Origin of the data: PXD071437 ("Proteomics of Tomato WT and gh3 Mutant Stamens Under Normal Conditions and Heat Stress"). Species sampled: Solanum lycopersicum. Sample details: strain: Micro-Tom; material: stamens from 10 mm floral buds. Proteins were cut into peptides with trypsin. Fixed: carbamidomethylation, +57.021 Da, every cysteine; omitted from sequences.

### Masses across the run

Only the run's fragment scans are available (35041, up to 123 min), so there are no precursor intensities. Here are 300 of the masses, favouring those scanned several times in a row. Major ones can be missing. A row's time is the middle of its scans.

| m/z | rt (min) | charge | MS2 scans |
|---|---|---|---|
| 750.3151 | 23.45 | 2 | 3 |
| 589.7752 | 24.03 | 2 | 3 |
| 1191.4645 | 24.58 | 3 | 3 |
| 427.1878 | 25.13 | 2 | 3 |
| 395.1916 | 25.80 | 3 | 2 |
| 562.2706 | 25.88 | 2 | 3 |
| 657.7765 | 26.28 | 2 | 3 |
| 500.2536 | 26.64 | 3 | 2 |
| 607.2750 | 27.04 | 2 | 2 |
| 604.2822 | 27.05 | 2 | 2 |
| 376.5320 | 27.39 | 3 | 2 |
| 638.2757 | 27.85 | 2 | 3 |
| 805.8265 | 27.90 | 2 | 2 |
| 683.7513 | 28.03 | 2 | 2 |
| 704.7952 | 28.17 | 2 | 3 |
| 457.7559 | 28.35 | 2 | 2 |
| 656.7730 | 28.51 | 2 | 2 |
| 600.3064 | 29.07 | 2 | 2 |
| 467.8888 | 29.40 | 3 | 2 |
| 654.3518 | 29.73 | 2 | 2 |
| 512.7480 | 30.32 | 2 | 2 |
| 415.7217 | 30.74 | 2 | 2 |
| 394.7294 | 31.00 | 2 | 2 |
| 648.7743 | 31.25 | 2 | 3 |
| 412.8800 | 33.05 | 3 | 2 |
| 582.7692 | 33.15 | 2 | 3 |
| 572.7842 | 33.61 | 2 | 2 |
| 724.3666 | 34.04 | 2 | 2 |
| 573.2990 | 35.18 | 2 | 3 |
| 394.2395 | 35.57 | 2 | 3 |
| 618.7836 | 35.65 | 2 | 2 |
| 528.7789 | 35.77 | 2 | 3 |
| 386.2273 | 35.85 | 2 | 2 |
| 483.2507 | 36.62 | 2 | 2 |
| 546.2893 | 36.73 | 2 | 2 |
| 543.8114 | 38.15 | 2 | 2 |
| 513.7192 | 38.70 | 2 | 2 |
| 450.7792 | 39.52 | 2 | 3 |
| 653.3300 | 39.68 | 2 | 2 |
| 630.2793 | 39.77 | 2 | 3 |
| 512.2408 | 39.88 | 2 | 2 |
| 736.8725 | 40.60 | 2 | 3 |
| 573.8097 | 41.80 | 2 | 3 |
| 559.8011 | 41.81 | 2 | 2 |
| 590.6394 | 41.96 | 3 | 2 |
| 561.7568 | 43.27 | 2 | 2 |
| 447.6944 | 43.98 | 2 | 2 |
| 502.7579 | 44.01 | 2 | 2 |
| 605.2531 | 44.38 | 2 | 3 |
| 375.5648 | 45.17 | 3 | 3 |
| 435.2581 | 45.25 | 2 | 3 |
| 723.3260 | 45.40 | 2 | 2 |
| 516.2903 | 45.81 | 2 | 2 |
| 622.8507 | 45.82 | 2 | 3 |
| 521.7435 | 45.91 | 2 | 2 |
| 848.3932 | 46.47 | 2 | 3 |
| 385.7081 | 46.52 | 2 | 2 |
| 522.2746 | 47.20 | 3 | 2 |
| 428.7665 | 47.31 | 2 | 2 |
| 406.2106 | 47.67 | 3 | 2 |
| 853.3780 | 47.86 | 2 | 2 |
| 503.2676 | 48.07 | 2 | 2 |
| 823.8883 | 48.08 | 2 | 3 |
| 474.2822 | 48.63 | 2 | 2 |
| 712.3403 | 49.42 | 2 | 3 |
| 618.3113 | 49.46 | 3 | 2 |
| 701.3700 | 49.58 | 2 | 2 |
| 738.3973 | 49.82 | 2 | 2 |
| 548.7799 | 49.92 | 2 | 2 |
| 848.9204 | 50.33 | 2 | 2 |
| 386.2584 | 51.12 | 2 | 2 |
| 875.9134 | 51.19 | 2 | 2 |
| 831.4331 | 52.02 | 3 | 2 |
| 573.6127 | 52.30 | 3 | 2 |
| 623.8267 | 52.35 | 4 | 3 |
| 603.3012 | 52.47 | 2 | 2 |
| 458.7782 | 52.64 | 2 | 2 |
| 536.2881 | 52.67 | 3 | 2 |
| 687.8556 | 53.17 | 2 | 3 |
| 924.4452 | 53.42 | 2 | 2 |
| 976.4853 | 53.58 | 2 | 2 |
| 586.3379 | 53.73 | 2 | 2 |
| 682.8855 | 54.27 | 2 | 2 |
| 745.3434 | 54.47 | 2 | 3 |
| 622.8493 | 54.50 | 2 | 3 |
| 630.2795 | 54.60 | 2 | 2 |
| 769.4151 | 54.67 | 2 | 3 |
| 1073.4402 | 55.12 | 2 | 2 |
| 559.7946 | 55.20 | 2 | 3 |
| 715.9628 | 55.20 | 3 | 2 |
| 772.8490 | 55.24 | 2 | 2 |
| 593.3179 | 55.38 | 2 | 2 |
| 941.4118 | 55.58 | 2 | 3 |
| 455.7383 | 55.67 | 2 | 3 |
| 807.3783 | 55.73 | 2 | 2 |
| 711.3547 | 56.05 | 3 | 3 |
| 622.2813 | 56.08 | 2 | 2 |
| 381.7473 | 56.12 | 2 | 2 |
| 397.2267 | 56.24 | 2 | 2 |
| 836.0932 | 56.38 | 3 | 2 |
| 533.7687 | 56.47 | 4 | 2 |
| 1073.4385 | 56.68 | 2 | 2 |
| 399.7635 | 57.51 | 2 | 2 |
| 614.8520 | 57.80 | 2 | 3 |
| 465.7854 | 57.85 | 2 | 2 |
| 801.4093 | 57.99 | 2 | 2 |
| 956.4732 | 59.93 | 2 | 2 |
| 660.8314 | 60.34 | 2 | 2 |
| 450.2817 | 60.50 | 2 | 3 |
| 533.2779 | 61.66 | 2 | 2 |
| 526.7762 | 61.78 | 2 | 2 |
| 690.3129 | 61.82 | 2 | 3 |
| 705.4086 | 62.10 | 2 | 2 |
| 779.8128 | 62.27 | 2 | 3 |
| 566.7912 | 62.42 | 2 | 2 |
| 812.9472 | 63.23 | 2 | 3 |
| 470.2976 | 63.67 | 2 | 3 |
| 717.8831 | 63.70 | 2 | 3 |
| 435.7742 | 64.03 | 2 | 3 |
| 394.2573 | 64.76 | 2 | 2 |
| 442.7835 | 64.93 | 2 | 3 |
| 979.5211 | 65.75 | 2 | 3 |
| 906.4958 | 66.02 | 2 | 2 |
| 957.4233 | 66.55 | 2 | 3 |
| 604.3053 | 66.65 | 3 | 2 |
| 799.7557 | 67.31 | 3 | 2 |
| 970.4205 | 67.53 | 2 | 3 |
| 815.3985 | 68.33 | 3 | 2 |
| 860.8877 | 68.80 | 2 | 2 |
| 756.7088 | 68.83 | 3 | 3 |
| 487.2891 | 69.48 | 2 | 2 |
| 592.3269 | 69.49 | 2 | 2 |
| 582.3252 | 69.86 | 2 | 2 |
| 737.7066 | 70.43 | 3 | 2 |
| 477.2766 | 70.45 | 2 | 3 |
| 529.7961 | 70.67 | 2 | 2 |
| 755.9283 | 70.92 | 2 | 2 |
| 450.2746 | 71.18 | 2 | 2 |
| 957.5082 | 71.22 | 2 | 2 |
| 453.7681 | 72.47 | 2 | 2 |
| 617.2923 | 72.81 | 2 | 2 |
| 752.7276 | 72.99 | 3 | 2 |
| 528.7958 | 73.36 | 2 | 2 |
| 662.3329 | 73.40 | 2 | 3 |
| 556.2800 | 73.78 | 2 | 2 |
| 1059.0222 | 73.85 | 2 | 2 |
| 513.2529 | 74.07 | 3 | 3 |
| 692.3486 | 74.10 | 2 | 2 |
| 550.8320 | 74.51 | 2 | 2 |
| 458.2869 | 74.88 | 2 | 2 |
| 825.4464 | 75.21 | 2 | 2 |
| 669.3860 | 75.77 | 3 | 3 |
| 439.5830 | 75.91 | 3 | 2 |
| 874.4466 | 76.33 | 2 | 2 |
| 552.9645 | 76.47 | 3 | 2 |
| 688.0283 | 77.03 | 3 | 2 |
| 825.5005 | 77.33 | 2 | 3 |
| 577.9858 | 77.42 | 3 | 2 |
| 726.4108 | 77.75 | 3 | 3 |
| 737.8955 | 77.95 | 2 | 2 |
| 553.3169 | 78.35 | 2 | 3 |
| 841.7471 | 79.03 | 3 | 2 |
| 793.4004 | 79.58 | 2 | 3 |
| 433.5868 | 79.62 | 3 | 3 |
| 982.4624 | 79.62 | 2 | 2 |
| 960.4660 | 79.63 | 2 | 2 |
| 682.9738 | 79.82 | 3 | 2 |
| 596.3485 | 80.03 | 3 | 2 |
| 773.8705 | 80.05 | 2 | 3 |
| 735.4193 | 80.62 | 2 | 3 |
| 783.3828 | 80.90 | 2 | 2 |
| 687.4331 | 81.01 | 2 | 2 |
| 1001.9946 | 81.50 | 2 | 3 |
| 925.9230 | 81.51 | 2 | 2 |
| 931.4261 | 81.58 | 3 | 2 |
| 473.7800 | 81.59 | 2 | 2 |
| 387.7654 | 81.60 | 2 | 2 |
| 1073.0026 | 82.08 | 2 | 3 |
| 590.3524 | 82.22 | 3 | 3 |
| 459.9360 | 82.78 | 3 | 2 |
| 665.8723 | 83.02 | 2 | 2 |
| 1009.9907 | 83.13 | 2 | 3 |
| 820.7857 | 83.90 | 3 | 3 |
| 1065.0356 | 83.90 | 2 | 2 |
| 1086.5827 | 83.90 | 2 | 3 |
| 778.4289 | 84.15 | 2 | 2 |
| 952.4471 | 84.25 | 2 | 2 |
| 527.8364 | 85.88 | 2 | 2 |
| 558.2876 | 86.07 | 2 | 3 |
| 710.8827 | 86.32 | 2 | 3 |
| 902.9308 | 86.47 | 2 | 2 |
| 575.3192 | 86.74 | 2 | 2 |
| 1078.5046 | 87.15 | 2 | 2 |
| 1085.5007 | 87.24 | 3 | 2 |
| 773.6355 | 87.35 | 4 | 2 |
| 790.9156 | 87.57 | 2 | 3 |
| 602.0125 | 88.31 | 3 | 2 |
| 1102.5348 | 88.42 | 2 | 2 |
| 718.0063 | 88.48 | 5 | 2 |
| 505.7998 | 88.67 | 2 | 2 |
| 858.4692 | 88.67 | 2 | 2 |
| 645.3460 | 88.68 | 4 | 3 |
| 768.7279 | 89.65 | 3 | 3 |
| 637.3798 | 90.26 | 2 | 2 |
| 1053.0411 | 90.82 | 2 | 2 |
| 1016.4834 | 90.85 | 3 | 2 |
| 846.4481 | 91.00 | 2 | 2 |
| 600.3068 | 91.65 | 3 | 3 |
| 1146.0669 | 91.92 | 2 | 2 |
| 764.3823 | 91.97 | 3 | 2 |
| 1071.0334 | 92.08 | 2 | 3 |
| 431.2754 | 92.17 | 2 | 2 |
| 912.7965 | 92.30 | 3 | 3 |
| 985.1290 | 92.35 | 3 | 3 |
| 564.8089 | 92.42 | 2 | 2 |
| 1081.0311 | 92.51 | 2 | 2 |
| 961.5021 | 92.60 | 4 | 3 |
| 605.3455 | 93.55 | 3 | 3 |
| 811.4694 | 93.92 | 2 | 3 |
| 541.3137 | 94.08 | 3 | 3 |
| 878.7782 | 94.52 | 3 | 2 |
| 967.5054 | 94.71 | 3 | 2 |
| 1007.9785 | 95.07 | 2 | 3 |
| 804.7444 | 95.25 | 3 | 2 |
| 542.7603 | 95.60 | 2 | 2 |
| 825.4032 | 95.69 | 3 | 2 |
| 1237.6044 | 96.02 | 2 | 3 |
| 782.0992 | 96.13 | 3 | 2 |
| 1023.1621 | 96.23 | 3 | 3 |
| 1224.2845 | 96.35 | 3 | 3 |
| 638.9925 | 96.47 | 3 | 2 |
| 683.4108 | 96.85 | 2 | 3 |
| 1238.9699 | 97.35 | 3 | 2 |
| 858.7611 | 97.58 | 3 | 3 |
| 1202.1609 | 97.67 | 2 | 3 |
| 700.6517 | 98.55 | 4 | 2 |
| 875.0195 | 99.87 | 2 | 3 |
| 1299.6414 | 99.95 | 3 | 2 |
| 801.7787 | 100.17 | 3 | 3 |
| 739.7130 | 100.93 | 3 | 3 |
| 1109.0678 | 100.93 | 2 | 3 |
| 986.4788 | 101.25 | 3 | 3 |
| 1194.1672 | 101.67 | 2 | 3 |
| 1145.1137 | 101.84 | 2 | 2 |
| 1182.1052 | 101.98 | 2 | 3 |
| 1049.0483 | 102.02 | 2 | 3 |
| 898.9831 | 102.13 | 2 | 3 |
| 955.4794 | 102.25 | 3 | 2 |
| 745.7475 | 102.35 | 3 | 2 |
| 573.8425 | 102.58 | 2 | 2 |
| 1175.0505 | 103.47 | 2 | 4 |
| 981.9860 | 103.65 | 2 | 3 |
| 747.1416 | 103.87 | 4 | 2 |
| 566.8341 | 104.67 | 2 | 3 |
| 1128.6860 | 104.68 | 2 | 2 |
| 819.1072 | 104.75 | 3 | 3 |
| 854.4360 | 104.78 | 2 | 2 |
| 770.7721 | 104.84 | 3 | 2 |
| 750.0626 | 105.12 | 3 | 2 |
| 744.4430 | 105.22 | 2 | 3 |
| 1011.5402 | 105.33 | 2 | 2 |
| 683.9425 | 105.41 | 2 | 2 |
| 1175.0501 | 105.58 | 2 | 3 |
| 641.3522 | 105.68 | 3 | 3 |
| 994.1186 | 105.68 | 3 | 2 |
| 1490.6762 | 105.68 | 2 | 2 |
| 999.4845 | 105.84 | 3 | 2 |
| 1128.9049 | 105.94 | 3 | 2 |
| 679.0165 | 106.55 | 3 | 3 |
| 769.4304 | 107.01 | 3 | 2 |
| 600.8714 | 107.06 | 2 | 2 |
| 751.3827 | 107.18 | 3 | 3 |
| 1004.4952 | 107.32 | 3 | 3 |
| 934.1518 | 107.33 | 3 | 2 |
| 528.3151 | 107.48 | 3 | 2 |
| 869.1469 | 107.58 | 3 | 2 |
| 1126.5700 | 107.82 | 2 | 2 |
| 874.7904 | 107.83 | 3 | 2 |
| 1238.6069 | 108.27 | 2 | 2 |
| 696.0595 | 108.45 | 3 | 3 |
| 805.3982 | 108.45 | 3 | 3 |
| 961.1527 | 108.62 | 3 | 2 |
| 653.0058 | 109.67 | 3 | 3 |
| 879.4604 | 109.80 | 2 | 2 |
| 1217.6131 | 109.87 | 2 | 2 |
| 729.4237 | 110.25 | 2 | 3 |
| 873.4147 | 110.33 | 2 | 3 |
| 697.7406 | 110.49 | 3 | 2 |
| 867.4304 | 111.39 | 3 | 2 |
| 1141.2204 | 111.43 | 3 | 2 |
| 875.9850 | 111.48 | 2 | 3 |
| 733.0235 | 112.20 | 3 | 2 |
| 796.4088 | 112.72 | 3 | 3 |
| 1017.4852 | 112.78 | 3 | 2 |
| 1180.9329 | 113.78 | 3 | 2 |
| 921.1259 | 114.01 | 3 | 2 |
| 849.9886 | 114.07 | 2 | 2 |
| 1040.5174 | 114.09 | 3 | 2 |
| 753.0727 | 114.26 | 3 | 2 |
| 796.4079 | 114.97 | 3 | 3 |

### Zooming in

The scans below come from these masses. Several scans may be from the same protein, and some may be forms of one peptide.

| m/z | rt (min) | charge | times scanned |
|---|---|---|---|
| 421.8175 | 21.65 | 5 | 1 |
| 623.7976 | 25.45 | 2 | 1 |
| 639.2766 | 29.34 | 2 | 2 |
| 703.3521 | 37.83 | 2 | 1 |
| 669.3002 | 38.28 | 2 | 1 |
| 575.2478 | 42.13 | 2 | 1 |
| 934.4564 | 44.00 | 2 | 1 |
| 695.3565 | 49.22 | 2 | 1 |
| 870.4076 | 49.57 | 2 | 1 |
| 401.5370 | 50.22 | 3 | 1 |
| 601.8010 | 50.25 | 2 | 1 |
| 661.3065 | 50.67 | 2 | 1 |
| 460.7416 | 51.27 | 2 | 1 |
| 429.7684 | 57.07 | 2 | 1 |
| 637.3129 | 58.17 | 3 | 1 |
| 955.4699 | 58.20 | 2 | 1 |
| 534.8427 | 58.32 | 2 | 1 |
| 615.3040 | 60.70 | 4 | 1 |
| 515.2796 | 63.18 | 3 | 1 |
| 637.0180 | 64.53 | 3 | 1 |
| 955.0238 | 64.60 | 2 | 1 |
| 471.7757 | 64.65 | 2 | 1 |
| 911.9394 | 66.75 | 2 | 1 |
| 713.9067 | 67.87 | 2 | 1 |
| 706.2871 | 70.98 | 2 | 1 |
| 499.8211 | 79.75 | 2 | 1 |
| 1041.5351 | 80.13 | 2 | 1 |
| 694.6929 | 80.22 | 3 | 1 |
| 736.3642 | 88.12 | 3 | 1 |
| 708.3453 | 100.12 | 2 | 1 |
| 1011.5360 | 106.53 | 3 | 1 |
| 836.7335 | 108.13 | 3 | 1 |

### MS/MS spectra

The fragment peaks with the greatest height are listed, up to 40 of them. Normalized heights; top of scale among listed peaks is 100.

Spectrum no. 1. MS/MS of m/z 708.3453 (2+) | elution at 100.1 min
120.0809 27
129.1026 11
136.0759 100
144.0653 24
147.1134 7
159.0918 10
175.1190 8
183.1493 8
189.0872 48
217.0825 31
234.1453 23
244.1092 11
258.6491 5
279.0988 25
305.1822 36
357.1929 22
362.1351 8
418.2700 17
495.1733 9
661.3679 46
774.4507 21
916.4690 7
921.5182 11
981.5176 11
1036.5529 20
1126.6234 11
Identified fragments: 136.0759 (imm Y), 189.0872 (a2), 661.3679 (y6), 305.1822 (y3), 217.0825 (b2), 120.0809 (imm F), 279.0988 (internal-YD), 234.1453 (y2), 357.1929 (internal-LGW), 774.4507 (y7), 1036.5529 (y9), 418.2700 (y4), 921.5182 (y8), 129.1026 (y1-H2O), 244.1092 (internal-GW), 159.0918 (imm W), 495.1733 (b4), 362.1351 (b3-H2O), 147.1134 (y1)
Rank 1: DTYDFLGWIASK
Estimated probability: 0.99
Lower-ranked matches: nothing close

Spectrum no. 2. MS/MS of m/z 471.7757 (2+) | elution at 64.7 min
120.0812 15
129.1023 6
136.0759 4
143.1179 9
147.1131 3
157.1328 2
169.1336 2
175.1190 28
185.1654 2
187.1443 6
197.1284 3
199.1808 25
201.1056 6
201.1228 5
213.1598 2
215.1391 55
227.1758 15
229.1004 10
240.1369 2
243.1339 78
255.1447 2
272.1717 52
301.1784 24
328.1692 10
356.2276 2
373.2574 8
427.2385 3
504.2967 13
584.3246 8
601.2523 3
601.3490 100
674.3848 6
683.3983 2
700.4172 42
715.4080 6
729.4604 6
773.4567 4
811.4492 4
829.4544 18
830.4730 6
Identified fragments: 601.3490 (y5), 243.1339 (b2), 215.1391 (a2), 700.4172 (y6), 175.1190 (y1), 301.1784 (y5^2), 829.4544 (y7), 504.2967 (y4), 328.1692 (internal-VPM), 229.1004 (internal-PM), 373.2574 (y3), 584.3246 (y5-NH3), 201.1056 (internal-PM-CO), 811.4492 (y7-H2O), 197.1284 (internal-VP), 427.2385 (internal-VPMV), 356.2276 (y3-NH3), 169.1336 (internal-VP-CO)
Rank 1: IEVPMVVR
Estimated probability: 0.99
Lower-ranked matches: nothing close

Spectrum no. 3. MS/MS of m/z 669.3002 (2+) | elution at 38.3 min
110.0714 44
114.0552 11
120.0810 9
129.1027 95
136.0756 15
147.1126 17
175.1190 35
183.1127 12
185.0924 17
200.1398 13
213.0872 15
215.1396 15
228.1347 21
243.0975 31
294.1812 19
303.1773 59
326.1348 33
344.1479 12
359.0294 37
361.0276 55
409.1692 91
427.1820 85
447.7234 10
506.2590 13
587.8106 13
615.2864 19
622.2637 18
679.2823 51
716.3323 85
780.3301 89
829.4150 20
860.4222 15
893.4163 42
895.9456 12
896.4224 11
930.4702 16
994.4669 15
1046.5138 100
Identified fragments: 780.3301 (y7), 716.3323 (y7-CH4SO), 427.1820 (b4-H2O), 303.1773 (y2), 679.2823 (y6), 893.4163 (y8), 175.1190 (y1), 326.1348 (b3-H2O), 243.0975 (b2), 829.4150 (y8-CH4SO), 615.2864 (y6-CH4SO), 622.2637 (y5), 930.4702 (y9-CH4SO), 215.1396 (internal-TI), 994.4669 (y9), 344.1479 (b3), 114.0552 (b1)
Rank 1: (+42.01)-AETTITGGM(+15.99)DQR
Estimated probability: 0.90
Lower-ranked matches: nothing close

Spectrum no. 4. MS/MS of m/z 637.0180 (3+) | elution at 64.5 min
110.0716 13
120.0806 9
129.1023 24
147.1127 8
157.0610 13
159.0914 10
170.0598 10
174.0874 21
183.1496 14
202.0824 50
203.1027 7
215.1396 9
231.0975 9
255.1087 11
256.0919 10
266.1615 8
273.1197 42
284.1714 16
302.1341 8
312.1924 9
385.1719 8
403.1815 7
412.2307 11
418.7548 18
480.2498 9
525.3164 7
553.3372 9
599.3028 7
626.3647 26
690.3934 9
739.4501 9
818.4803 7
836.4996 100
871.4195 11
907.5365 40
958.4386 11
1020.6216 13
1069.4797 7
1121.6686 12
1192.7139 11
Identified fragments: 836.4996 (y7), 202.0824 (b2), 273.1197 (b3), 907.5365 (y8), 626.3647 (y5), 129.1023 (y1-H2O), 174.0874 (a2), 418.7548 (y7^2), 284.1714 (y2), 110.0716 (imm H), 1020.6216 (y9), 1121.6686 (y10), 1192.7139 (y11), 871.4195 (b9-H2O), 255.1087 (b3-H2O), 412.2307 (y3), 256.0919 (b3-NH3), 215.1396 (internal-LT), 553.3372 (internal-PITIQ), 739.4501 (y6), 231.0975 (internal-TE), 690.3934 (internal-PITIQH), 312.1924 (internal-PIT), 302.1341 (internal-TEA), 266.1615 (y2-H2O), 147.1127 (y1), 403.1815 (internal-TTEA), 525.3164 (y4), 203.1027 (internal-TT)
Rank 1: NSALTTEATLAPITIQHK
Estimated probability: 0.99
Lower-ranked matches: nothing close

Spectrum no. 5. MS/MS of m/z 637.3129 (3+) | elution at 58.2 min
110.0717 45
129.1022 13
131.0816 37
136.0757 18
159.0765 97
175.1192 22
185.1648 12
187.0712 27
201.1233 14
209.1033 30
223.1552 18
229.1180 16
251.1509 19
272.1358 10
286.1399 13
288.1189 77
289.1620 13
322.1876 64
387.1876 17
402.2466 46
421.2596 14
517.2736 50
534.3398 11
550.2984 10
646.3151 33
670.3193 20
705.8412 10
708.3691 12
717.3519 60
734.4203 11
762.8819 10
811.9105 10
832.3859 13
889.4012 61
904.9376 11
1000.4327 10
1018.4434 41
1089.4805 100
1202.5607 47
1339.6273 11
Identified fragments: 1089.4805 (y10), 159.0765 (b2), 288.1189 (b3), 322.1876 (internal-IAH), 889.4012 (y8), 717.3519 (y6), 517.2736 (y4), 1202.5607 (y11), 402.2466 (y3), 110.0717 (imm H), 1018.4434 (y9), 131.0816 (a2), 646.3151 (y5), 209.1033 (internal-AH), 187.0712 (internal-GE), 175.1192 (y1), 670.3193 (y12^2), 251.1509 (internal-HI), 223.1552 (internal-HI-CO), 387.1876 (b4), 229.1180 (internal-EV), 201.1233 (internal-EV-CO), 286.1399 (internal-GEV), 832.3859 (y7), 289.1620 (y2), 708.3691 (b7), 1339.6273 (y12), 904.9376 (y17^2), 1000.4327 (y9-H2O), 272.1358 (y2-NH3), 811.9105 (y15^2), 705.8412 (y13^2)
Rank 1: TGEVIAHIAEGDAEDINR
Estimated probability: 0.99
Lower-ranked matches: nothing close

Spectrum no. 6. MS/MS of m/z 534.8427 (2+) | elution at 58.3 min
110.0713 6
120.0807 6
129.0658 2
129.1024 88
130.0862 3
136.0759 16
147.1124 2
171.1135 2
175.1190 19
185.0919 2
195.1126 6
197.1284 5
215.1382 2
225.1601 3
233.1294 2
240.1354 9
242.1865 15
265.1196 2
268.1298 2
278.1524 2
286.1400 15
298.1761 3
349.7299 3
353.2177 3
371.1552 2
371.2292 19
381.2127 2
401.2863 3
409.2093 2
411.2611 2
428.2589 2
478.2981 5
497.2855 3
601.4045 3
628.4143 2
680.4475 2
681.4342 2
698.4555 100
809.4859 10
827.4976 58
Identified fragments: 698.4555 (y6), 827.4976 (y7), 371.2292 (b3), 175.1190 (y1), 242.1865 (b2), 809.4859 (y7-H2O), 478.2981 (y8^2), 298.1761 (internal-PSL), 225.1601 (b2-NH3), 349.7299 (y6^2), 601.4045 (y5), 353.2177 (b3-H2O), 401.2863 (y3), 680.4475 (y6-H2O), 185.0919 (internal-PS), 411.2611 (internal-PSLL), 681.4342 (y6-NH3)
Rank 1: LKEPSLLLR
Estimated probability: 0.99
Lower-ranked matches: nothing close

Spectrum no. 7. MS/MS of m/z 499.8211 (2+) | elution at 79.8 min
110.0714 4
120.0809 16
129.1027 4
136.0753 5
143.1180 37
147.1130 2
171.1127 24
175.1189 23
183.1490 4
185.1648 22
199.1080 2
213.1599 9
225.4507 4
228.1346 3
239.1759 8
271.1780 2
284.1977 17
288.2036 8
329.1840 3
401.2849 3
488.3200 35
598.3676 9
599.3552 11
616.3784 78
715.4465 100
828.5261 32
Identified fragments: 715.4465 (y6), 616.3784 (y5), 143.1180 (a2), 488.3200 (y4), 828.5261 (y7), 171.1127 (b2), 175.1189 (y1), 185.1648 (internal-IV-CO), 284.1977 (b3), 599.3552 (y5-NH3), 213.1599 (internal-IV), 288.2036 (y2), 228.1346 (internal-VQ), 329.1840 (internal-QSL), 401.2849 (y3), 271.1780 (y2-NH3)
Rank 1: GLIVQSLLR
Estimated probability: 0.99
Lower-ranked matches: nothing close

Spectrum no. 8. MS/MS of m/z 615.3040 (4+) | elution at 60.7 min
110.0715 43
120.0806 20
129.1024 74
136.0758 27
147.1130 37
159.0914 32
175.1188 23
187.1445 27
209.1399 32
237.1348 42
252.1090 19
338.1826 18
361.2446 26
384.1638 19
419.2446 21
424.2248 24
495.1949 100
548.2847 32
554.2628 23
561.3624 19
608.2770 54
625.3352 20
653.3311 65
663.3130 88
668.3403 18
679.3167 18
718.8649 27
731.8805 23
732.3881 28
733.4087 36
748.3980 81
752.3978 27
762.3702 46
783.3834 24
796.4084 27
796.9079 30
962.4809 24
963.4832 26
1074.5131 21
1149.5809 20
Identified fragments: 495.1949 (b4), 748.3980 (y7), 129.1024 (y1-H2O), 608.2770 (b5), 110.0715 (imm H), 147.1130 (y1), 159.0914 (imm W), 136.0758 (imm Y), 718.8649 (y13^2), 783.3834 (y14^2), 1149.5809 (y11), 252.1090 (b2), 679.3167 (b6), 668.3403 (y12^2)
Rank 1: HNDQIATLETWDTGKPYAQAAK
Estimated probability: 0.90
Lower-ranked matches: nothing close

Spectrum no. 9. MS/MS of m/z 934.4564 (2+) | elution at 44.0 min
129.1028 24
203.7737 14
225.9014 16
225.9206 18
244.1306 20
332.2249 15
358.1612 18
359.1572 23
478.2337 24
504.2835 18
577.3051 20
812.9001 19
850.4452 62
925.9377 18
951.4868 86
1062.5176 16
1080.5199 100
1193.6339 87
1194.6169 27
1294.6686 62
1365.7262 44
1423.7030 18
Identified fragments: 1080.5199 (y10), 1193.6339 (y11), 951.4868 (y9), 850.4452 (y8), 1294.6686 (y12), 1365.7262 (y13), 129.1028 (y1-H2O), 359.1572 (b4), 244.1306 (b3), 812.9001 (y16^2), 925.9377 (precursor-NH3^2), 1062.5176 (y10-H2O), 332.2249 (y3)
Rank 1: SGVDSGATLETGGEQFGKK
Estimated probability: 0.99
Lower-ranked matches: nothing close

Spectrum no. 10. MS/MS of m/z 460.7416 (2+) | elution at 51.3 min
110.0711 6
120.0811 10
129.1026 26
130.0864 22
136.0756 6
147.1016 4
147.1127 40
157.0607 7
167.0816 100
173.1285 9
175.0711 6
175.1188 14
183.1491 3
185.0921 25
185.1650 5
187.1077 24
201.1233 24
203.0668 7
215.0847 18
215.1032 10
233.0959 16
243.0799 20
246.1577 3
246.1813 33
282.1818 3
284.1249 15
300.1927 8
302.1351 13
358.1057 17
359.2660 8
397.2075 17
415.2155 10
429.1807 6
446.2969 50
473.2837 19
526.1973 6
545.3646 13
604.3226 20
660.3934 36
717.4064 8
Identified fragments: 446.2969 (y4), 147.1127 (y1), 660.3934 (y6), 246.1813 (y2), 129.1026 (y1-H2O), 130.0864 (y1-NH3), 243.0799 (b2-H2O), 358.1057 (b3-H2O), 233.0959 (a2), 284.1249 (internal-DVS-H2O), 302.1351 (internal-DVS), 545.3646 (y5), 415.2155 (internal-DVSL), 359.2660 (y3), 300.1927 (internal-VSL), 282.1818 (internal-VSL-H2O)
Rank 1: EMDVSLVK
Estimated probability: 0.99
Lower-ranked matches: nothing close

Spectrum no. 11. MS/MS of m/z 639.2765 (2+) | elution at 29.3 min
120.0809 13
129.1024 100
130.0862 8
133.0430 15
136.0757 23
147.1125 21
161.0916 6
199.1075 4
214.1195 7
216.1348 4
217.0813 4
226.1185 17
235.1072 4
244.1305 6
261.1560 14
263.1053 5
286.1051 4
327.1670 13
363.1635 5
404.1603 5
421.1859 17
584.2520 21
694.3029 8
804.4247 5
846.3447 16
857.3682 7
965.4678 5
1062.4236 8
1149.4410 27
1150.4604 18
Identified fragments: 129.1024 (y1-H2O), 1149.4410 (y8), 136.0757 (imm Y), 584.2520 (y4), 147.1125 (y1), 133.0430 (imm C(cam)), 694.3029 (b5), 130.0862 (y1-NH3)
Rank 1: KQNYCNYCK
Estimated probability: 0.50
Lower-ranked matches: nothing close

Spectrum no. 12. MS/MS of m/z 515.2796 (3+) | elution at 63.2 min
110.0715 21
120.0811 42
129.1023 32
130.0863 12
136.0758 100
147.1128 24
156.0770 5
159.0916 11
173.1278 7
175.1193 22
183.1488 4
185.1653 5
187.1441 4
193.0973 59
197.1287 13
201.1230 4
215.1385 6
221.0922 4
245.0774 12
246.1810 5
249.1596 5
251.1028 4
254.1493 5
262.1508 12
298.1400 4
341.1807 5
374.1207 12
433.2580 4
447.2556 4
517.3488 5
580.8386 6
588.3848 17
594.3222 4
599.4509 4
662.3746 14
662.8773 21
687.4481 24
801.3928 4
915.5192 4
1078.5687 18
Identified fragments: 136.0758 (imm Y), 193.0973 (a2), 120.0811 (imm F), 129.1023 (y1-H2O), 147.1128 (y1), 662.8773 (y11^2 isotope), 662.3746 (y11^2), 130.0863 (y1-NH3), 173.1278 (internal-TV-CO), 580.8386 (y10^2), 246.1810 (y2), 594.3222 (y5), 201.1230 (internal-TV), 221.0922 (b2), 447.2556 (y4), 433.2580 (internal-YIR)
Rank 1: GYYIRPTVFSNVK
Estimated probability: 0.99
Lower-ranked matches: nothing close

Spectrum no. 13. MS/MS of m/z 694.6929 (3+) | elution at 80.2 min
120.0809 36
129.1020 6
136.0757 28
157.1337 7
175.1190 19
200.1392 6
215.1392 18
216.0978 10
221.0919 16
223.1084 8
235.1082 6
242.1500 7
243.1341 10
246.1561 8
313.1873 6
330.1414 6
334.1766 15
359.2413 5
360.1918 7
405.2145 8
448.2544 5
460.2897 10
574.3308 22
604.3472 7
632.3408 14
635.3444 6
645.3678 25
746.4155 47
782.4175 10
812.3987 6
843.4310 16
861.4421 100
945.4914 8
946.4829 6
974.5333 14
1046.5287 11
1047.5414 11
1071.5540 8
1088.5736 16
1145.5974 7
Identified fragments: 861.4421 (y8), 746.4155 (y7), 120.0809 (imm F), 136.0757 (imm Y), 645.3678 (y6), 574.3308 (y5), 175.1190 (y1), 215.1392 (internal-TL), 843.4310 (y8-H2O), 221.0919 (b2), 1088.5736 (y10), 334.1766 (b3), 632.3408 (b7), 974.5333 (y9), 216.0978 (internal-SQ), 460.2897 (y4), 246.1561 (y2), 405.2145 (b4), 604.3472 (a7), 242.1500 (internal-GLA), 313.1873 (internal-GLAA), 330.1414 (internal-SQN), 235.1082 (internal-FS), 359.2413 (y3)
Rank 1: YGLAAGVFSQNIDTANTLAR
Estimated probability: 0.99
Lower-ranked matches: nothing close

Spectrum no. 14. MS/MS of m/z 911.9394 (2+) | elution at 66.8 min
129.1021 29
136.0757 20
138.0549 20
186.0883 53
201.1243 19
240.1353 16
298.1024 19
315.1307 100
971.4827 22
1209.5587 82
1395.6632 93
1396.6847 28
Identified fragments: 315.1307 (b3), 1395.6632 (y12), 1209.5587 (y10), 186.0883 (b2), 129.1021 (y1-H2O), 298.1024 (b3-NH3), 201.1243 (internal-IS)
Rank 1: ANEISVSAEEEFQIEK
Estimated probability: 0.90
Lower-ranked matches: nothing close

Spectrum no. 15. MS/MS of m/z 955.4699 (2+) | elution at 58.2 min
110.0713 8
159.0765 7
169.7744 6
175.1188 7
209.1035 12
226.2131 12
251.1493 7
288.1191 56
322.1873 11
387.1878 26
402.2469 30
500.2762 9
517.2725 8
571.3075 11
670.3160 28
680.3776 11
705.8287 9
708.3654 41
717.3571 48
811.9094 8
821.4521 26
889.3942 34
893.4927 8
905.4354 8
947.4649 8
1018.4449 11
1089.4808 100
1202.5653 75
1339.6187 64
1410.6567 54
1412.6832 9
The same neutral mass as scan 5, in a different charge state and at about the same time. Recurring here: that scan's y8, y9, y10, y11, y12, y12^2, y13^2 and y15^2.
Identified fragments: 1089.4808 (y10), 1202.5653 (y11), 1339.6187 (y12), 288.1191 (b3), 1410.6567 (y13), 717.3571 (y6), 708.3654 (b7), 889.3942 (y8), 402.2469 (y3), 670.3160 (y12^2), 821.4521 (b8), 387.1878 (b4), 209.1035 (internal-AH), 1018.4449 (y9), 680.3776 (a7), 322.1873 (internal-IAH), 571.3075 (b6), 500.2762 (b5), 705.8287 (y13^2), 517.2725 (y4), 110.0713 (imm H), 811.9094 (y15^2), 159.0765 (b2), 175.1188 (y1), 251.1493 (internal-HI)
Rank 1: TGEVIAHIAEGDAEDINR
Estimated probability: 0.99
Lower-ranked matches: nothing close

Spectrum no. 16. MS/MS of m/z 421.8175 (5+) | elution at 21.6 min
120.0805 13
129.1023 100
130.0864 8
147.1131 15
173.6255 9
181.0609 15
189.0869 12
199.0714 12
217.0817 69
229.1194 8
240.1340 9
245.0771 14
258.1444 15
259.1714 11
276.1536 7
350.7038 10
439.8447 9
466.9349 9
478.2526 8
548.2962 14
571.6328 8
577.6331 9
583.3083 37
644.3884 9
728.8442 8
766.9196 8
Identified fragments: -
Rank 1: none found

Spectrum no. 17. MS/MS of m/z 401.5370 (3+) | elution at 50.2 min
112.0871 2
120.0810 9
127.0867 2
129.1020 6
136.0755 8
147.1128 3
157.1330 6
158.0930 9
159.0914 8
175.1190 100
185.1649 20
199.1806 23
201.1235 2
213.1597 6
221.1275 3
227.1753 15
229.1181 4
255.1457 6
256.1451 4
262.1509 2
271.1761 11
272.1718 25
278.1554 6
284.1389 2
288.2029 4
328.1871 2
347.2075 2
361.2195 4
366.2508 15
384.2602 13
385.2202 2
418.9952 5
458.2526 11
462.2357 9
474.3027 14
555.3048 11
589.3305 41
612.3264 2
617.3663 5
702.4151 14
Identified fragments: 175.1190 (y1), 272.1718 (y2), 458.2526 (y3), 555.3048 (y4), 462.2357 (b4), 158.0930 (y1-NH3), 120.0810 (imm F), 159.0914 (imm W), 278.1554 (y4^2), 255.1457 (y2-NH3), 256.1451 (internal-PW-CO), 112.0871 (imm R-NH3), 284.1389 (internal-PW), 347.2075 (b3), 612.3264 (y5)
Rank 1: KAFDEGPWPR
Estimated probability: 0.99
Lower-ranked matches: nothing close

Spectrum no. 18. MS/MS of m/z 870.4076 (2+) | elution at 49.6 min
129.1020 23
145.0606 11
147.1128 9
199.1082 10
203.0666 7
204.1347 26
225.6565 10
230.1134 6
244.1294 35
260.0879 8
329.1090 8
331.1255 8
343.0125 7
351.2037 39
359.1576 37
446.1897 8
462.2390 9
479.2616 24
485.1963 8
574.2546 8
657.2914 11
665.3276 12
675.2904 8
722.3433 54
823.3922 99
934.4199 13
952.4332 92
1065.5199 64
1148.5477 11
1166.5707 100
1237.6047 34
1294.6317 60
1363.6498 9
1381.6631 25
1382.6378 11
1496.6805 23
Relative to scan 9, this peptide measures about 128.10 Da lighter. Recurring here: scan 9's b3 and b4. Shifted by that mass: scan 9's y8 to 722.3433 (y7 here), y9 to 823.3922 (y8 here), y10 to 952.4332 (y9 here), y11 to 1065.5199 (y10 here), y12 to 1166.5707 (y11 here).
Identified fragments: 1166.5707 (y11), 823.3922 (y8), 952.4332 (y9), 1065.5199 (y10), 1294.6317 (y13), 722.3433 (y7), 351.2037 (y3), 359.1576 (b4), 244.1294 (b3), 1237.6047 (y12), 204.1347 (y2), 1381.6631 (y14), 479.2616 (y4), 129.1020 (y1-H2O), 1496.6805 (y15), 934.4199 (y9-H2O), 665.3276 (y6), 145.0606 (b2), 657.2914 (b8-H2O), 1148.5477 (y11-H2O), 462.2390 (y4-NH3), 1363.6498 (y14-H2O), 147.1128 (y1), 446.1897 (b5), 485.1963 (b6-H2O), 574.2546 (b7), 260.0879 (internal-DSG), 675.2904 (b8), 331.1255 (internal-DSGA), 203.0666 (internal-DS), 230.1134 (internal-GAT)
Rank 1: SGVDSGATLETGGEQFGK
Estimated probability: 0.99
Lower-ranked matches: nothing close

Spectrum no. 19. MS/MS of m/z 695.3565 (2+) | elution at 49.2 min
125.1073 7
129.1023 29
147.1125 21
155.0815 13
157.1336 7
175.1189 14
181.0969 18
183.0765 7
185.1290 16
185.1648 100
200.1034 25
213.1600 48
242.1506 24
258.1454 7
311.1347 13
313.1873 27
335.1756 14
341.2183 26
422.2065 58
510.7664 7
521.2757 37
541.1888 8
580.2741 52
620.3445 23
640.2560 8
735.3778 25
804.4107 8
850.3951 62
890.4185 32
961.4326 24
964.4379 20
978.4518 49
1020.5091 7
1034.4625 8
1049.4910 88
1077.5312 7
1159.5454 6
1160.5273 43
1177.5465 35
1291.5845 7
Identified fragments: 185.1648 (a2), 1049.4910 (y10), 850.3951 (y8), 422.2065 (y4), 580.2741 (y11-H2O^2), 978.4518 (y9), 213.1600 (b2), 1160.5273 (y11-NH3), 521.2757 (y5), 1177.5465 (y11), 129.1023 (y1-H2O), 313.1873 (internal-LQA), 341.2183 (b3), 735.3778 (y7), 200.1034 (internal-QA), 961.4326 (y9-NH3), 242.1506 (internal-LQ), 620.3445 (y6), 147.1125 (y1), 335.1756 (y3), 1159.5454 (y11-H2O)
Rank 1: VLQAQDDVVSGMK
Estimated probability: 0.99
Lower-ranked matches: nothing close

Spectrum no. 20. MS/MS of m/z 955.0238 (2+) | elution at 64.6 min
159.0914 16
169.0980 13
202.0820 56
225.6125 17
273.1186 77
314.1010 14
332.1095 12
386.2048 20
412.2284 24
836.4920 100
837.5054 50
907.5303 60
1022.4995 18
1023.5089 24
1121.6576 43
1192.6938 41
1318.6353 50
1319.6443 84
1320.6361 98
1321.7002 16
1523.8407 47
The same neutral mass as scan 4, at another charge and at about the same time. Recurring here: scan 4's b2, b3, y3, y7, y8, y10 and y11.
Identified fragments: 836.4920 (y7), 273.1186 (b3), 907.5303 (y8), 202.0820 (b2), 1523.8407 (y14), 1121.6576 (y10), 1192.6938 (y11), 412.2284 (y3), 386.2048 (b4), 169.0980 (internal-AP)
Rank 1: NSALTTEATLAPITIQHK
Estimated probability: 0.90
Lower-ranked matches: nothing close

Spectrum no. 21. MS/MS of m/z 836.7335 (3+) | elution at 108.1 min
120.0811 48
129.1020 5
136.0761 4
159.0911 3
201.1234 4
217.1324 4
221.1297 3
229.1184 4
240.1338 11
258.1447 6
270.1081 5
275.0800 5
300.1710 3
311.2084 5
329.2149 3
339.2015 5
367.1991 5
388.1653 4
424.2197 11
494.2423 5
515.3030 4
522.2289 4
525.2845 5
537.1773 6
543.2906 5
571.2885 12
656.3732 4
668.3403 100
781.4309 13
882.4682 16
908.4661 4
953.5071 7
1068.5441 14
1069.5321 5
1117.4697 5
Identified fragments: 668.3403 (y6), 120.0811 (imm F), 882.4682 (y8), 1068.5441 (y10), 781.4309 (y7), 571.2885 (y5), 424.2197 (y4), 240.1338 (b3-H2O), 953.5071 (y9), 537.1773 (internal-NCFD), 258.1447 (b3), 525.2845 (b5-H2O), 339.2015 (b4-H2O), 367.1991 (y3), 543.2906 (b5), 275.0800 (internal-NC), 129.1020 (a2), 136.0761 (imm Y), 656.3732 (b6), 388.1653 (internal-INC), 201.1234 (internal-TV), 159.0911 (imm W), 300.1710 (internal-WI)
Rank 1: VGTVWINCFDTFDATIPFGGYK
Estimated probability: 0.99
Lower-ranked matches: nothing close

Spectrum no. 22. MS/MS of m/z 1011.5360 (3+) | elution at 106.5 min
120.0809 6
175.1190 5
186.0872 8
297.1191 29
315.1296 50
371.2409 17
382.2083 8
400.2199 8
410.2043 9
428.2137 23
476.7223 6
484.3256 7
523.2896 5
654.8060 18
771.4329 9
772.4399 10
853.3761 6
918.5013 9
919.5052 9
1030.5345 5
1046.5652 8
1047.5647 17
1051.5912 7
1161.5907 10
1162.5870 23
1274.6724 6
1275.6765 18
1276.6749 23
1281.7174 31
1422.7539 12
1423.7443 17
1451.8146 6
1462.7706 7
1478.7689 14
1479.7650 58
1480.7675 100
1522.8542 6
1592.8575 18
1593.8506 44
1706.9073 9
Identified fragments: -
Rank 1: unknown
Seems to contain ions of: EGQIIGFLDQFGTELPVR, 2+, precursor 1010.03. Ions: 175.1190 (y1), 315.1296 (b3), 371.2409 (y3), 428.2137 (b4), 484.3256 (y4), 771.4329 (y7), 918.5013 (y8), 1046.5652 (y9), 1161.5907 (y10), 1274.6724 (y11), 1478.7689 (y13)

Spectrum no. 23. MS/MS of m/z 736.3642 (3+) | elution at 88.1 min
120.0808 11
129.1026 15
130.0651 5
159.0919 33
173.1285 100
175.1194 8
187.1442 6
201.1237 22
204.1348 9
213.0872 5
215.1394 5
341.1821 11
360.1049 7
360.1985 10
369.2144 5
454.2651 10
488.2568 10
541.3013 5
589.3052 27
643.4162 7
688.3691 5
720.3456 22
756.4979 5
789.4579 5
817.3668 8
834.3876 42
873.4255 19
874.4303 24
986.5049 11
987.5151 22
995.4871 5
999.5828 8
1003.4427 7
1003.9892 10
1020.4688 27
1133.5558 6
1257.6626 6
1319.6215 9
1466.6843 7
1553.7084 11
Identified fragments: 173.1285 (a2), 834.3876 (y7), 159.0919 (imm W), 589.3052 (y5), 1020.4688 (y8), 201.1237 (b2), 720.3456 (y6), 1553.7084 (y13), 120.0808 (imm F), 341.1821 (internal-PDK), 1003.9892 (y17^2), 360.1985 (y3), 454.2651 (internal-PDKL), 488.2568 (y4), 1319.6215 (y11), 175.1194 (y1), 817.3668 (y7-NH3), 1466.6843 (y12), 1003.4427 (y8-NH3), 1133.5558 (y9), 213.0872 (internal-PD), 995.4871 (y17-NH3^2), 688.3691 (internal-PDKLSF), 541.3013 (b5)
Rank 1: TVPDKLSFGELWNMTQANR
Estimated probability: 0.90
Lower-ranked matches: nothing close
Likely also present: EDDLNEIVQLVGK, 2+, precursor 736.39. Ions: 204.1348 (y2), 360.1049 (b3), 643.4162 (y6), 756.4979 (y7), 999.5828 (y9)

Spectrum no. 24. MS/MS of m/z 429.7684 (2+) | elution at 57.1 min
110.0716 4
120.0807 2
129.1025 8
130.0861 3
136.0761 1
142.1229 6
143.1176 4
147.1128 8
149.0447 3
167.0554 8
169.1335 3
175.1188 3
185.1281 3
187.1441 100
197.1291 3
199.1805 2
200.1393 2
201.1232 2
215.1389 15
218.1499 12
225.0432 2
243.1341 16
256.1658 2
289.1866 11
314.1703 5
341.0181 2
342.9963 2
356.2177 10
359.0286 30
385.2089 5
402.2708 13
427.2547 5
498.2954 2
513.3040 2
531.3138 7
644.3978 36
Identified fragments: 187.1441 (a2), 644.3978 (y6), 243.1341 (internal-LE), 215.1389 (b2), 402.2708 (y4), 218.1499 (y2), 289.1866 (y3), 356.2177 (internal-ILE), 129.1025 (y1-H2O), 147.1128 (y1), 531.3138 (y5), 427.2547 (internal-LELA), 314.1703 (internal-ELA), 385.2089 (internal-ELAA), 185.1281 (internal-LA), 197.1291 (b2-H2O), 130.0861 (y1-NH3), 256.1658 (internal-LAA), 200.1393 (y2-H2O), 201.1232 (y2-NH3), 513.3040 (y5-H2O)
Rank 1: TILELAAK
Estimated probability: 0.99
Lower-ranked matches: nothing close

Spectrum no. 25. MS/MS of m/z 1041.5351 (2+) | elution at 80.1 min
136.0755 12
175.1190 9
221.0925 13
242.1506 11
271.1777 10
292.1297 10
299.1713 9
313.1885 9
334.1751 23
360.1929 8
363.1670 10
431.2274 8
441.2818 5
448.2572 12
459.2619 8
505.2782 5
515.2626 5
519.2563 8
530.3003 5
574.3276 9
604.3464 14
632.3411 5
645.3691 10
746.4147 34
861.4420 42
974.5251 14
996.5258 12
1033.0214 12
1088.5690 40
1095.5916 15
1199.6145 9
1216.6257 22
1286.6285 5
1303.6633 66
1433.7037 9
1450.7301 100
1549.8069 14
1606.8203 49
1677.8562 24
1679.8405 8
Same neutral mass as scan 13, in a different charge state and at about the same time. The peaks in common include that scan's b7, y1, y5, y6, y7, y8, y9 and y10.
Identified fragments: 1450.7301 (y13), 1303.6633 (y12), 1606.8203 (y15), 861.4420 (y8), 1088.5690 (y10), 746.4147 (y7), 1677.8562 (y16), 334.1751 (b3), 1216.6257 (y11), 604.3464 (a7), 974.5251 (y9), 1549.8069 (y14), 221.0925 (b2), 1033.0214 (precursor-NH3^2), 136.0755 (imm Y), 242.1506 (internal-GLA), 645.3691 (y6), 363.1670 (internal-FSQ), 175.1190 (y1), 1433.7037 (y13-NH3), 574.3276 (y5), 299.1713 (internal-AAGV), 313.1885 (internal-GLAA), 1286.6285 (y12-NH3), 515.2626 (b6-H2O), 632.3411 (b7)
Rank 1: YGLAAGVFSQNIDTANTLAR
Estimated probability: 0.99
Lower-ranked matches: nothing close

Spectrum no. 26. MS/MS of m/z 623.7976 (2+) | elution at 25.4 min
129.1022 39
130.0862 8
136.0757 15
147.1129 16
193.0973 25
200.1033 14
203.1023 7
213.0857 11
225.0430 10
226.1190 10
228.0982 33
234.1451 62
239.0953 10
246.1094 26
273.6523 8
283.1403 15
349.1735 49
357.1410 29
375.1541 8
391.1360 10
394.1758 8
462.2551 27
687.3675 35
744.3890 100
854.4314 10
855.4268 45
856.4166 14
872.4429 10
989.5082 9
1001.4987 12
Identified fragments: 744.3890 (y7), 234.1451 (y2), 349.1735 (y3), 855.4268 (y8-NH3), 129.1022 (y1-H2O), 687.3675 (y6), 228.0982 (b3-H2O), 357.1410 (b4-H2O), 462.2551 (y4), 246.1094 (b3), 147.1129 (y1), 283.1403 (internal-QGP), 1001.4987 (y9), 226.1190 (internal-PQ), 854.4314 (y8-H2O), 872.4429 (y8), 375.1541 (b4), 130.0862 (y1-NH3)
Rank 1: SGTEQGPQIDSK
Estimated probability: 0.99
Lower-ranked matches: nothing close

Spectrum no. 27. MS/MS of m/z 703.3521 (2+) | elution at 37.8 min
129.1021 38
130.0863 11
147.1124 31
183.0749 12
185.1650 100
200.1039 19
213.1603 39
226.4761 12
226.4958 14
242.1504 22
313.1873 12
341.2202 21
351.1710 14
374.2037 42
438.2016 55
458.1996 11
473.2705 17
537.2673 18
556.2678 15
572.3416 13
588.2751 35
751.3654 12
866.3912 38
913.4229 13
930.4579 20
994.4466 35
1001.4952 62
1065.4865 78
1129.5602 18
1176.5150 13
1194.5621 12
Against scan 19, this peptide measures about 15.99 Da heavier. Shared peaks include that scan's b2, b3 and y1. Shifted by that mass: scan 19's y3 to 351.1710, y4 to 438.2016, y5 to 537.2673, y7 to 751.3654, y8 to 866.3912.
Identified fragments: 185.1650 (a2), 1065.4865 (y10), 1001.4952 (y10-CH4SO), 438.2016 (y4), 374.2037 (y4-CH4SO), 213.1603 (b2), 129.1021 (y1-H2O), 866.3912 (y8), 588.2751 (y11-H2O^2), 994.4466 (y9), 147.1124 (y1), 242.1504 (internal-LQ), 341.2202 (b3), 930.4579 (y9-CH4SO), 200.1039 (internal-QA), 537.2673 (y5), 473.2705 (y5-CH4SO), 351.1710 (y3), 1176.5150 (y11-NH3), 572.3416 (y6-CH4SO), 751.3654 (y7), 313.1873 (internal-LQA), 130.0863 (y1-NH3)
Rank 1: VLQAQDDVVSGM(+15.99)K
Estimated probability: 0.99
Lower-ranked matches: nothing close

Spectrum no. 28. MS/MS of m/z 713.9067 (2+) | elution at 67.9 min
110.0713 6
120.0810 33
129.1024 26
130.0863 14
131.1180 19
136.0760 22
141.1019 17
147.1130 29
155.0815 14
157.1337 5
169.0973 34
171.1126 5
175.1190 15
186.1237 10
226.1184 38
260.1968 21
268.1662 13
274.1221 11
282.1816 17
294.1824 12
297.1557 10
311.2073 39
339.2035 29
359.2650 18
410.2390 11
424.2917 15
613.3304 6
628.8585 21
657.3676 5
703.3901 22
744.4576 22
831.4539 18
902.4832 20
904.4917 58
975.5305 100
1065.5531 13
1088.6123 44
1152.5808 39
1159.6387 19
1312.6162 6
Identified fragments: 975.5305 (y9), 904.4917 (y8), 1088.6123 (y10), 311.2073 (a4), 226.1184 (internal-GPA), 169.0973 (internal-PA), 147.1130 (y1), 339.2035 (b4), 129.1024 (y1-H2O), 744.4576 (y7), 260.1968 (y2), 628.8585 (y12^2), 1159.6387 (y11), 359.2650 (y3), 282.1816 (internal-PAL), 141.1019 (internal-PA-CO), 130.0863 (y1-NH3), 155.0815 (internal-GP), 268.1662 (b3), 657.3676 (y13^2), 171.1126 (b2)
Rank 1: IGPALACGNTIVLK
Estimated probability: 0.99
Lower-ranked matches: nothing close
Likely also present: ICSYAQGMNLIR, 2+, precursor 713.35. Ions: 175.1190 (y1), 274.1221 (b2), 703.3901 (y6), 831.4539 (y7), 902.4832 (y8), 1065.5531 (y9), 1152.5808 (y10), 1312.6162 (y11)

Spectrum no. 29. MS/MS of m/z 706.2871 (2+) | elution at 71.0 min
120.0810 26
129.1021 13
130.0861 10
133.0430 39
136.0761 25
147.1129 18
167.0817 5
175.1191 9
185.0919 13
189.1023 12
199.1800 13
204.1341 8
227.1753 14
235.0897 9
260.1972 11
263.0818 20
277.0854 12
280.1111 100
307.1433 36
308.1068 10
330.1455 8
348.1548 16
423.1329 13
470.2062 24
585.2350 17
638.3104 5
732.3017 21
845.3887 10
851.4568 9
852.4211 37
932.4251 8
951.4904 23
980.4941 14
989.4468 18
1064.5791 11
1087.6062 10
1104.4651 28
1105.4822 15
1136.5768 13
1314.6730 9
Identified fragments: 280.1111 (a2), 133.0430 (a1), 307.1433 (y2), 1104.4651 (y9), 120.0810 (imm F), 136.0761 (imm Y), 470.2062 (y3), 732.3017 (y5), 147.1129 (y1), 989.4468 (y8), 585.2350 (y4), 129.1021 (y1-H2O), 423.1329 (b3), 130.0861 (y1-NH3), 845.3887 (y6), 308.1068 (b2), 932.4251 (y7)
Rank 1: CFDGSLFDYCK
Estimated probability: 0.99
Lower-ranked matches: nothing close

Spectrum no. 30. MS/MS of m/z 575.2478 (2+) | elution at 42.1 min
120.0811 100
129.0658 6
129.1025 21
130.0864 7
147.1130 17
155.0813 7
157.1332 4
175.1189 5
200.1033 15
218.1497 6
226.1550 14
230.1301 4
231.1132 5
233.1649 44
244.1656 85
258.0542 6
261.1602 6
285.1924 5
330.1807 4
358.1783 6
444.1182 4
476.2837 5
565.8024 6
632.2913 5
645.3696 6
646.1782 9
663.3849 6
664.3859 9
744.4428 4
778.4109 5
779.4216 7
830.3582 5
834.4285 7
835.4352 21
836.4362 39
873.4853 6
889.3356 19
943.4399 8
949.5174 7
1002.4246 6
Identified fragments: -
Rank 1: no peptide assigned

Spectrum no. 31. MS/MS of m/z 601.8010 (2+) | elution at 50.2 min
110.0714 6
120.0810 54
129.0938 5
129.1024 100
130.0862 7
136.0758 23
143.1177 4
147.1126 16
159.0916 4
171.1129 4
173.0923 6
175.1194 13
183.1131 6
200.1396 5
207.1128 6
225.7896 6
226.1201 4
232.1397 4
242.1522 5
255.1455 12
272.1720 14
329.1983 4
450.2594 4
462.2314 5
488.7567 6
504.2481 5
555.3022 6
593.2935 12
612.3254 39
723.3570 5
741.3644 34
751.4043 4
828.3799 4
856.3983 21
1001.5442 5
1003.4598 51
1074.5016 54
Same neutral mass as scan 17, at another charge and at about the same time. Recurring here: scan 17's b4, y1, y2, y4 and y5.
Identified fragments: 1074.5016 (y9), 120.0810 (imm F), 1003.4598 (y8), 612.3254 (y5), 741.3644 (y6), 856.3983 (y7), 272.1720 (y2), 175.1194 (y1), 593.2935 (precursor-NH3^2), 255.1455 (y2-NH3), 183.1131 (b2-NH3), 555.3022 (y4), 200.1396 (b2), 462.2314 (b4), 723.3570 (y6-H2O), 159.0916 (imm W), 329.1983 (b3-H2O)
Rank 1: KAFDEGPWPR
Estimated probability: 0.99
Lower-ranked matches: nothing close

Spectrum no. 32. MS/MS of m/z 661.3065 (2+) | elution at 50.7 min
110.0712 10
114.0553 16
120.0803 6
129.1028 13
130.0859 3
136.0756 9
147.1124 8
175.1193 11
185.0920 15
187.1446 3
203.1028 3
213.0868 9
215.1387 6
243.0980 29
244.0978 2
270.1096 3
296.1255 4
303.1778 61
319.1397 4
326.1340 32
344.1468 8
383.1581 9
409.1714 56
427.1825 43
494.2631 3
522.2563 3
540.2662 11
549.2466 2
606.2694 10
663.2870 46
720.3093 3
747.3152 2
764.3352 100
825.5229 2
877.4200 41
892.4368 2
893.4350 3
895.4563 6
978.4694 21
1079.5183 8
Against scan 3, this peptide measures about 15.99 Da lighter. The peaks in common include that scan's b1, b2, b3, y1 and y2. Shifted by that mass: that scan's y5 to 606.2694, y6 to 663.2870, y7 to 764.3352, y8 to 877.4200, y9 to 978.4694.
Identified fragments: 764.3352 (y7), 303.1778 (y2), 663.2870 (y6), 427.1825 (b4-H2O), 877.4200 (y8), 326.1340 (b3-H2O), 243.0980 (b2), 978.4694 (y9), 114.0553 (b1), 185.0920 (internal-TT-H2O), 540.2662 (y10^2), 175.1193 (y1), 606.2694 (y5), 1079.5183 (y10), 344.1468 (b3), 215.1387 (internal-TI), 203.1028 (internal-TT), 187.1446 (internal-TI-CO), 747.3152 (y7-NH3), 549.2466 (y4)
Rank 1: (+42.01)-AETTITGGMDQR
Estimated probability: 0.99
Lower-ranked matches: nothing close

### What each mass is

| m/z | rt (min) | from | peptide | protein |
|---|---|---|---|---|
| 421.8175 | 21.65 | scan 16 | unknown | - |
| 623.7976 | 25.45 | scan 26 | SGTEQGPQIDSK | ADH2B7d |
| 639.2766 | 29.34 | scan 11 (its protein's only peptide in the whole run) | KQNYCNYCK (uncertain) | CCHC-type domain-containing protein (A0A3Q7GIY7), if the peptide is right (rests on one peptide) |
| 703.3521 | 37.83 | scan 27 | VLQAQDDVVSGM(+15.99)K | Uncharacterized protein (A0A3Q7IXD0) |
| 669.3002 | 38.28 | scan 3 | (+42.01)-AETTITGGM(+15.99)DQR | Caleosin (A0A3Q7I8T6) |
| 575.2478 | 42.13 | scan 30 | unknown | - |
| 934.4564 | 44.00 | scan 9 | SGVDSGATLETGGEQFGKK | ADH2B7d |
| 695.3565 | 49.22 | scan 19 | VLQAQDDVVSGMK | Uncharacterized protein (A0A3Q7IXD0) |
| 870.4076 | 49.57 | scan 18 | SGVDSGATLETGGEQFGK | ADH2B7d |
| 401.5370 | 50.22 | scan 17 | KAFDEGPWPR | ADH2B7d |
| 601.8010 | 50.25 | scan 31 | KAFDEGPWPR | ADH2B7d |
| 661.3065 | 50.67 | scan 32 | (+42.01)-AETTITGGMDQR | Caleosin (A0A3Q7I8T6) |
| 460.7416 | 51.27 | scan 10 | EMDVSLVK | Uncharacterized protein (A0A3Q7IXD0) |
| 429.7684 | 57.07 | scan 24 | TILELAAK | ADH2B7d |
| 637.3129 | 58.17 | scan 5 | TGEVIAHIAEGDAEDINR | ADH2B7d |
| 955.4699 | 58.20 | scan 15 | TGEVIAHIAEGDAEDINR | ADH2B7d |
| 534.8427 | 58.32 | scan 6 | LKEPSLLLR | Uncharacterized protein (A0A3Q7IXD0) |
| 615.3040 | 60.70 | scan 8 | HNDQIATLETWDTGKPYAQAAK | ADH2B7d |
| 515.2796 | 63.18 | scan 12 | GYYIRPTVFSNVK | ADH2B7d |
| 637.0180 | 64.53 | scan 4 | NSALTTEATLAPITIQHK | Caleosin (A0A3Q7I8T6) |
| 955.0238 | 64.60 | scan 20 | NSALTTEATLAPITIQHK | Caleosin (A0A3Q7I8T6) |
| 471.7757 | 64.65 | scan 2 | IEVPMVVR | ADH2B7d |
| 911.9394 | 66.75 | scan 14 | ANEISVSAEEEFQIEK | Uncharacterized protein (A0A3Q7IXD0) |
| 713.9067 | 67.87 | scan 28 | IGPALACGNTIVLK | ADH2B7d |
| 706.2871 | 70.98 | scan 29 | CFDGSLFDYCK | Caleosin (A0A3Q7I8T6) |
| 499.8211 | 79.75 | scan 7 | GLIVQSLLR | Uncharacterized protein (A0A3Q7IXD0) |
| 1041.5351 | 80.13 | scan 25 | YGLAAGVFSQNIDTANTLAR | ADH2B7d |
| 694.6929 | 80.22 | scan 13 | YGLAAGVFSQNIDTANTLAR | ADH2B7d |
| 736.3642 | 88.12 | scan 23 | TVPDKLSFGELWNMTQANR | Caleosin (A0A3Q7I8T6) |
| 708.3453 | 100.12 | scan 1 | DTYDFLGWIASK | Caleosin (A0A3Q7I8T6) |
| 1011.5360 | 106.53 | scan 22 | unknown | - |
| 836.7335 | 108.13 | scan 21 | VGTVWINCFDTFDATIPFGGYK | ADH2B7d |

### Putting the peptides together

- Scans 1, 3, 4, 20, 23, 29 and 32: 5 peptides of Caleosin (A0A3Q7I8T6). These scans cover residues 2-31, 183-213 and 238-248 of its 259 residues.
- Scans 2, 5, 8, 9, 12, 13, 15, 17, 18, 21, 24, 25, 26, 28 and 31: 12 peptides of Aldehyde dehydrogenase family 2 member B7d (ADH2B7d, A0A3Q7H4T5). These scans cover residues 73-90, 97-106, 126-155, 207-220, 280-287, 365-376, 387-418, 453-472 and 476-497 of its 529 residues.
- Scans 6, 7, 10, 14, 19 and 27: 5 peptides of Uncharacterized protein (LOC101264666, A0A3Q7IXD0). These scans cover residues 25-40, 81-93, 116-133 and 136-143 of its 229 residues.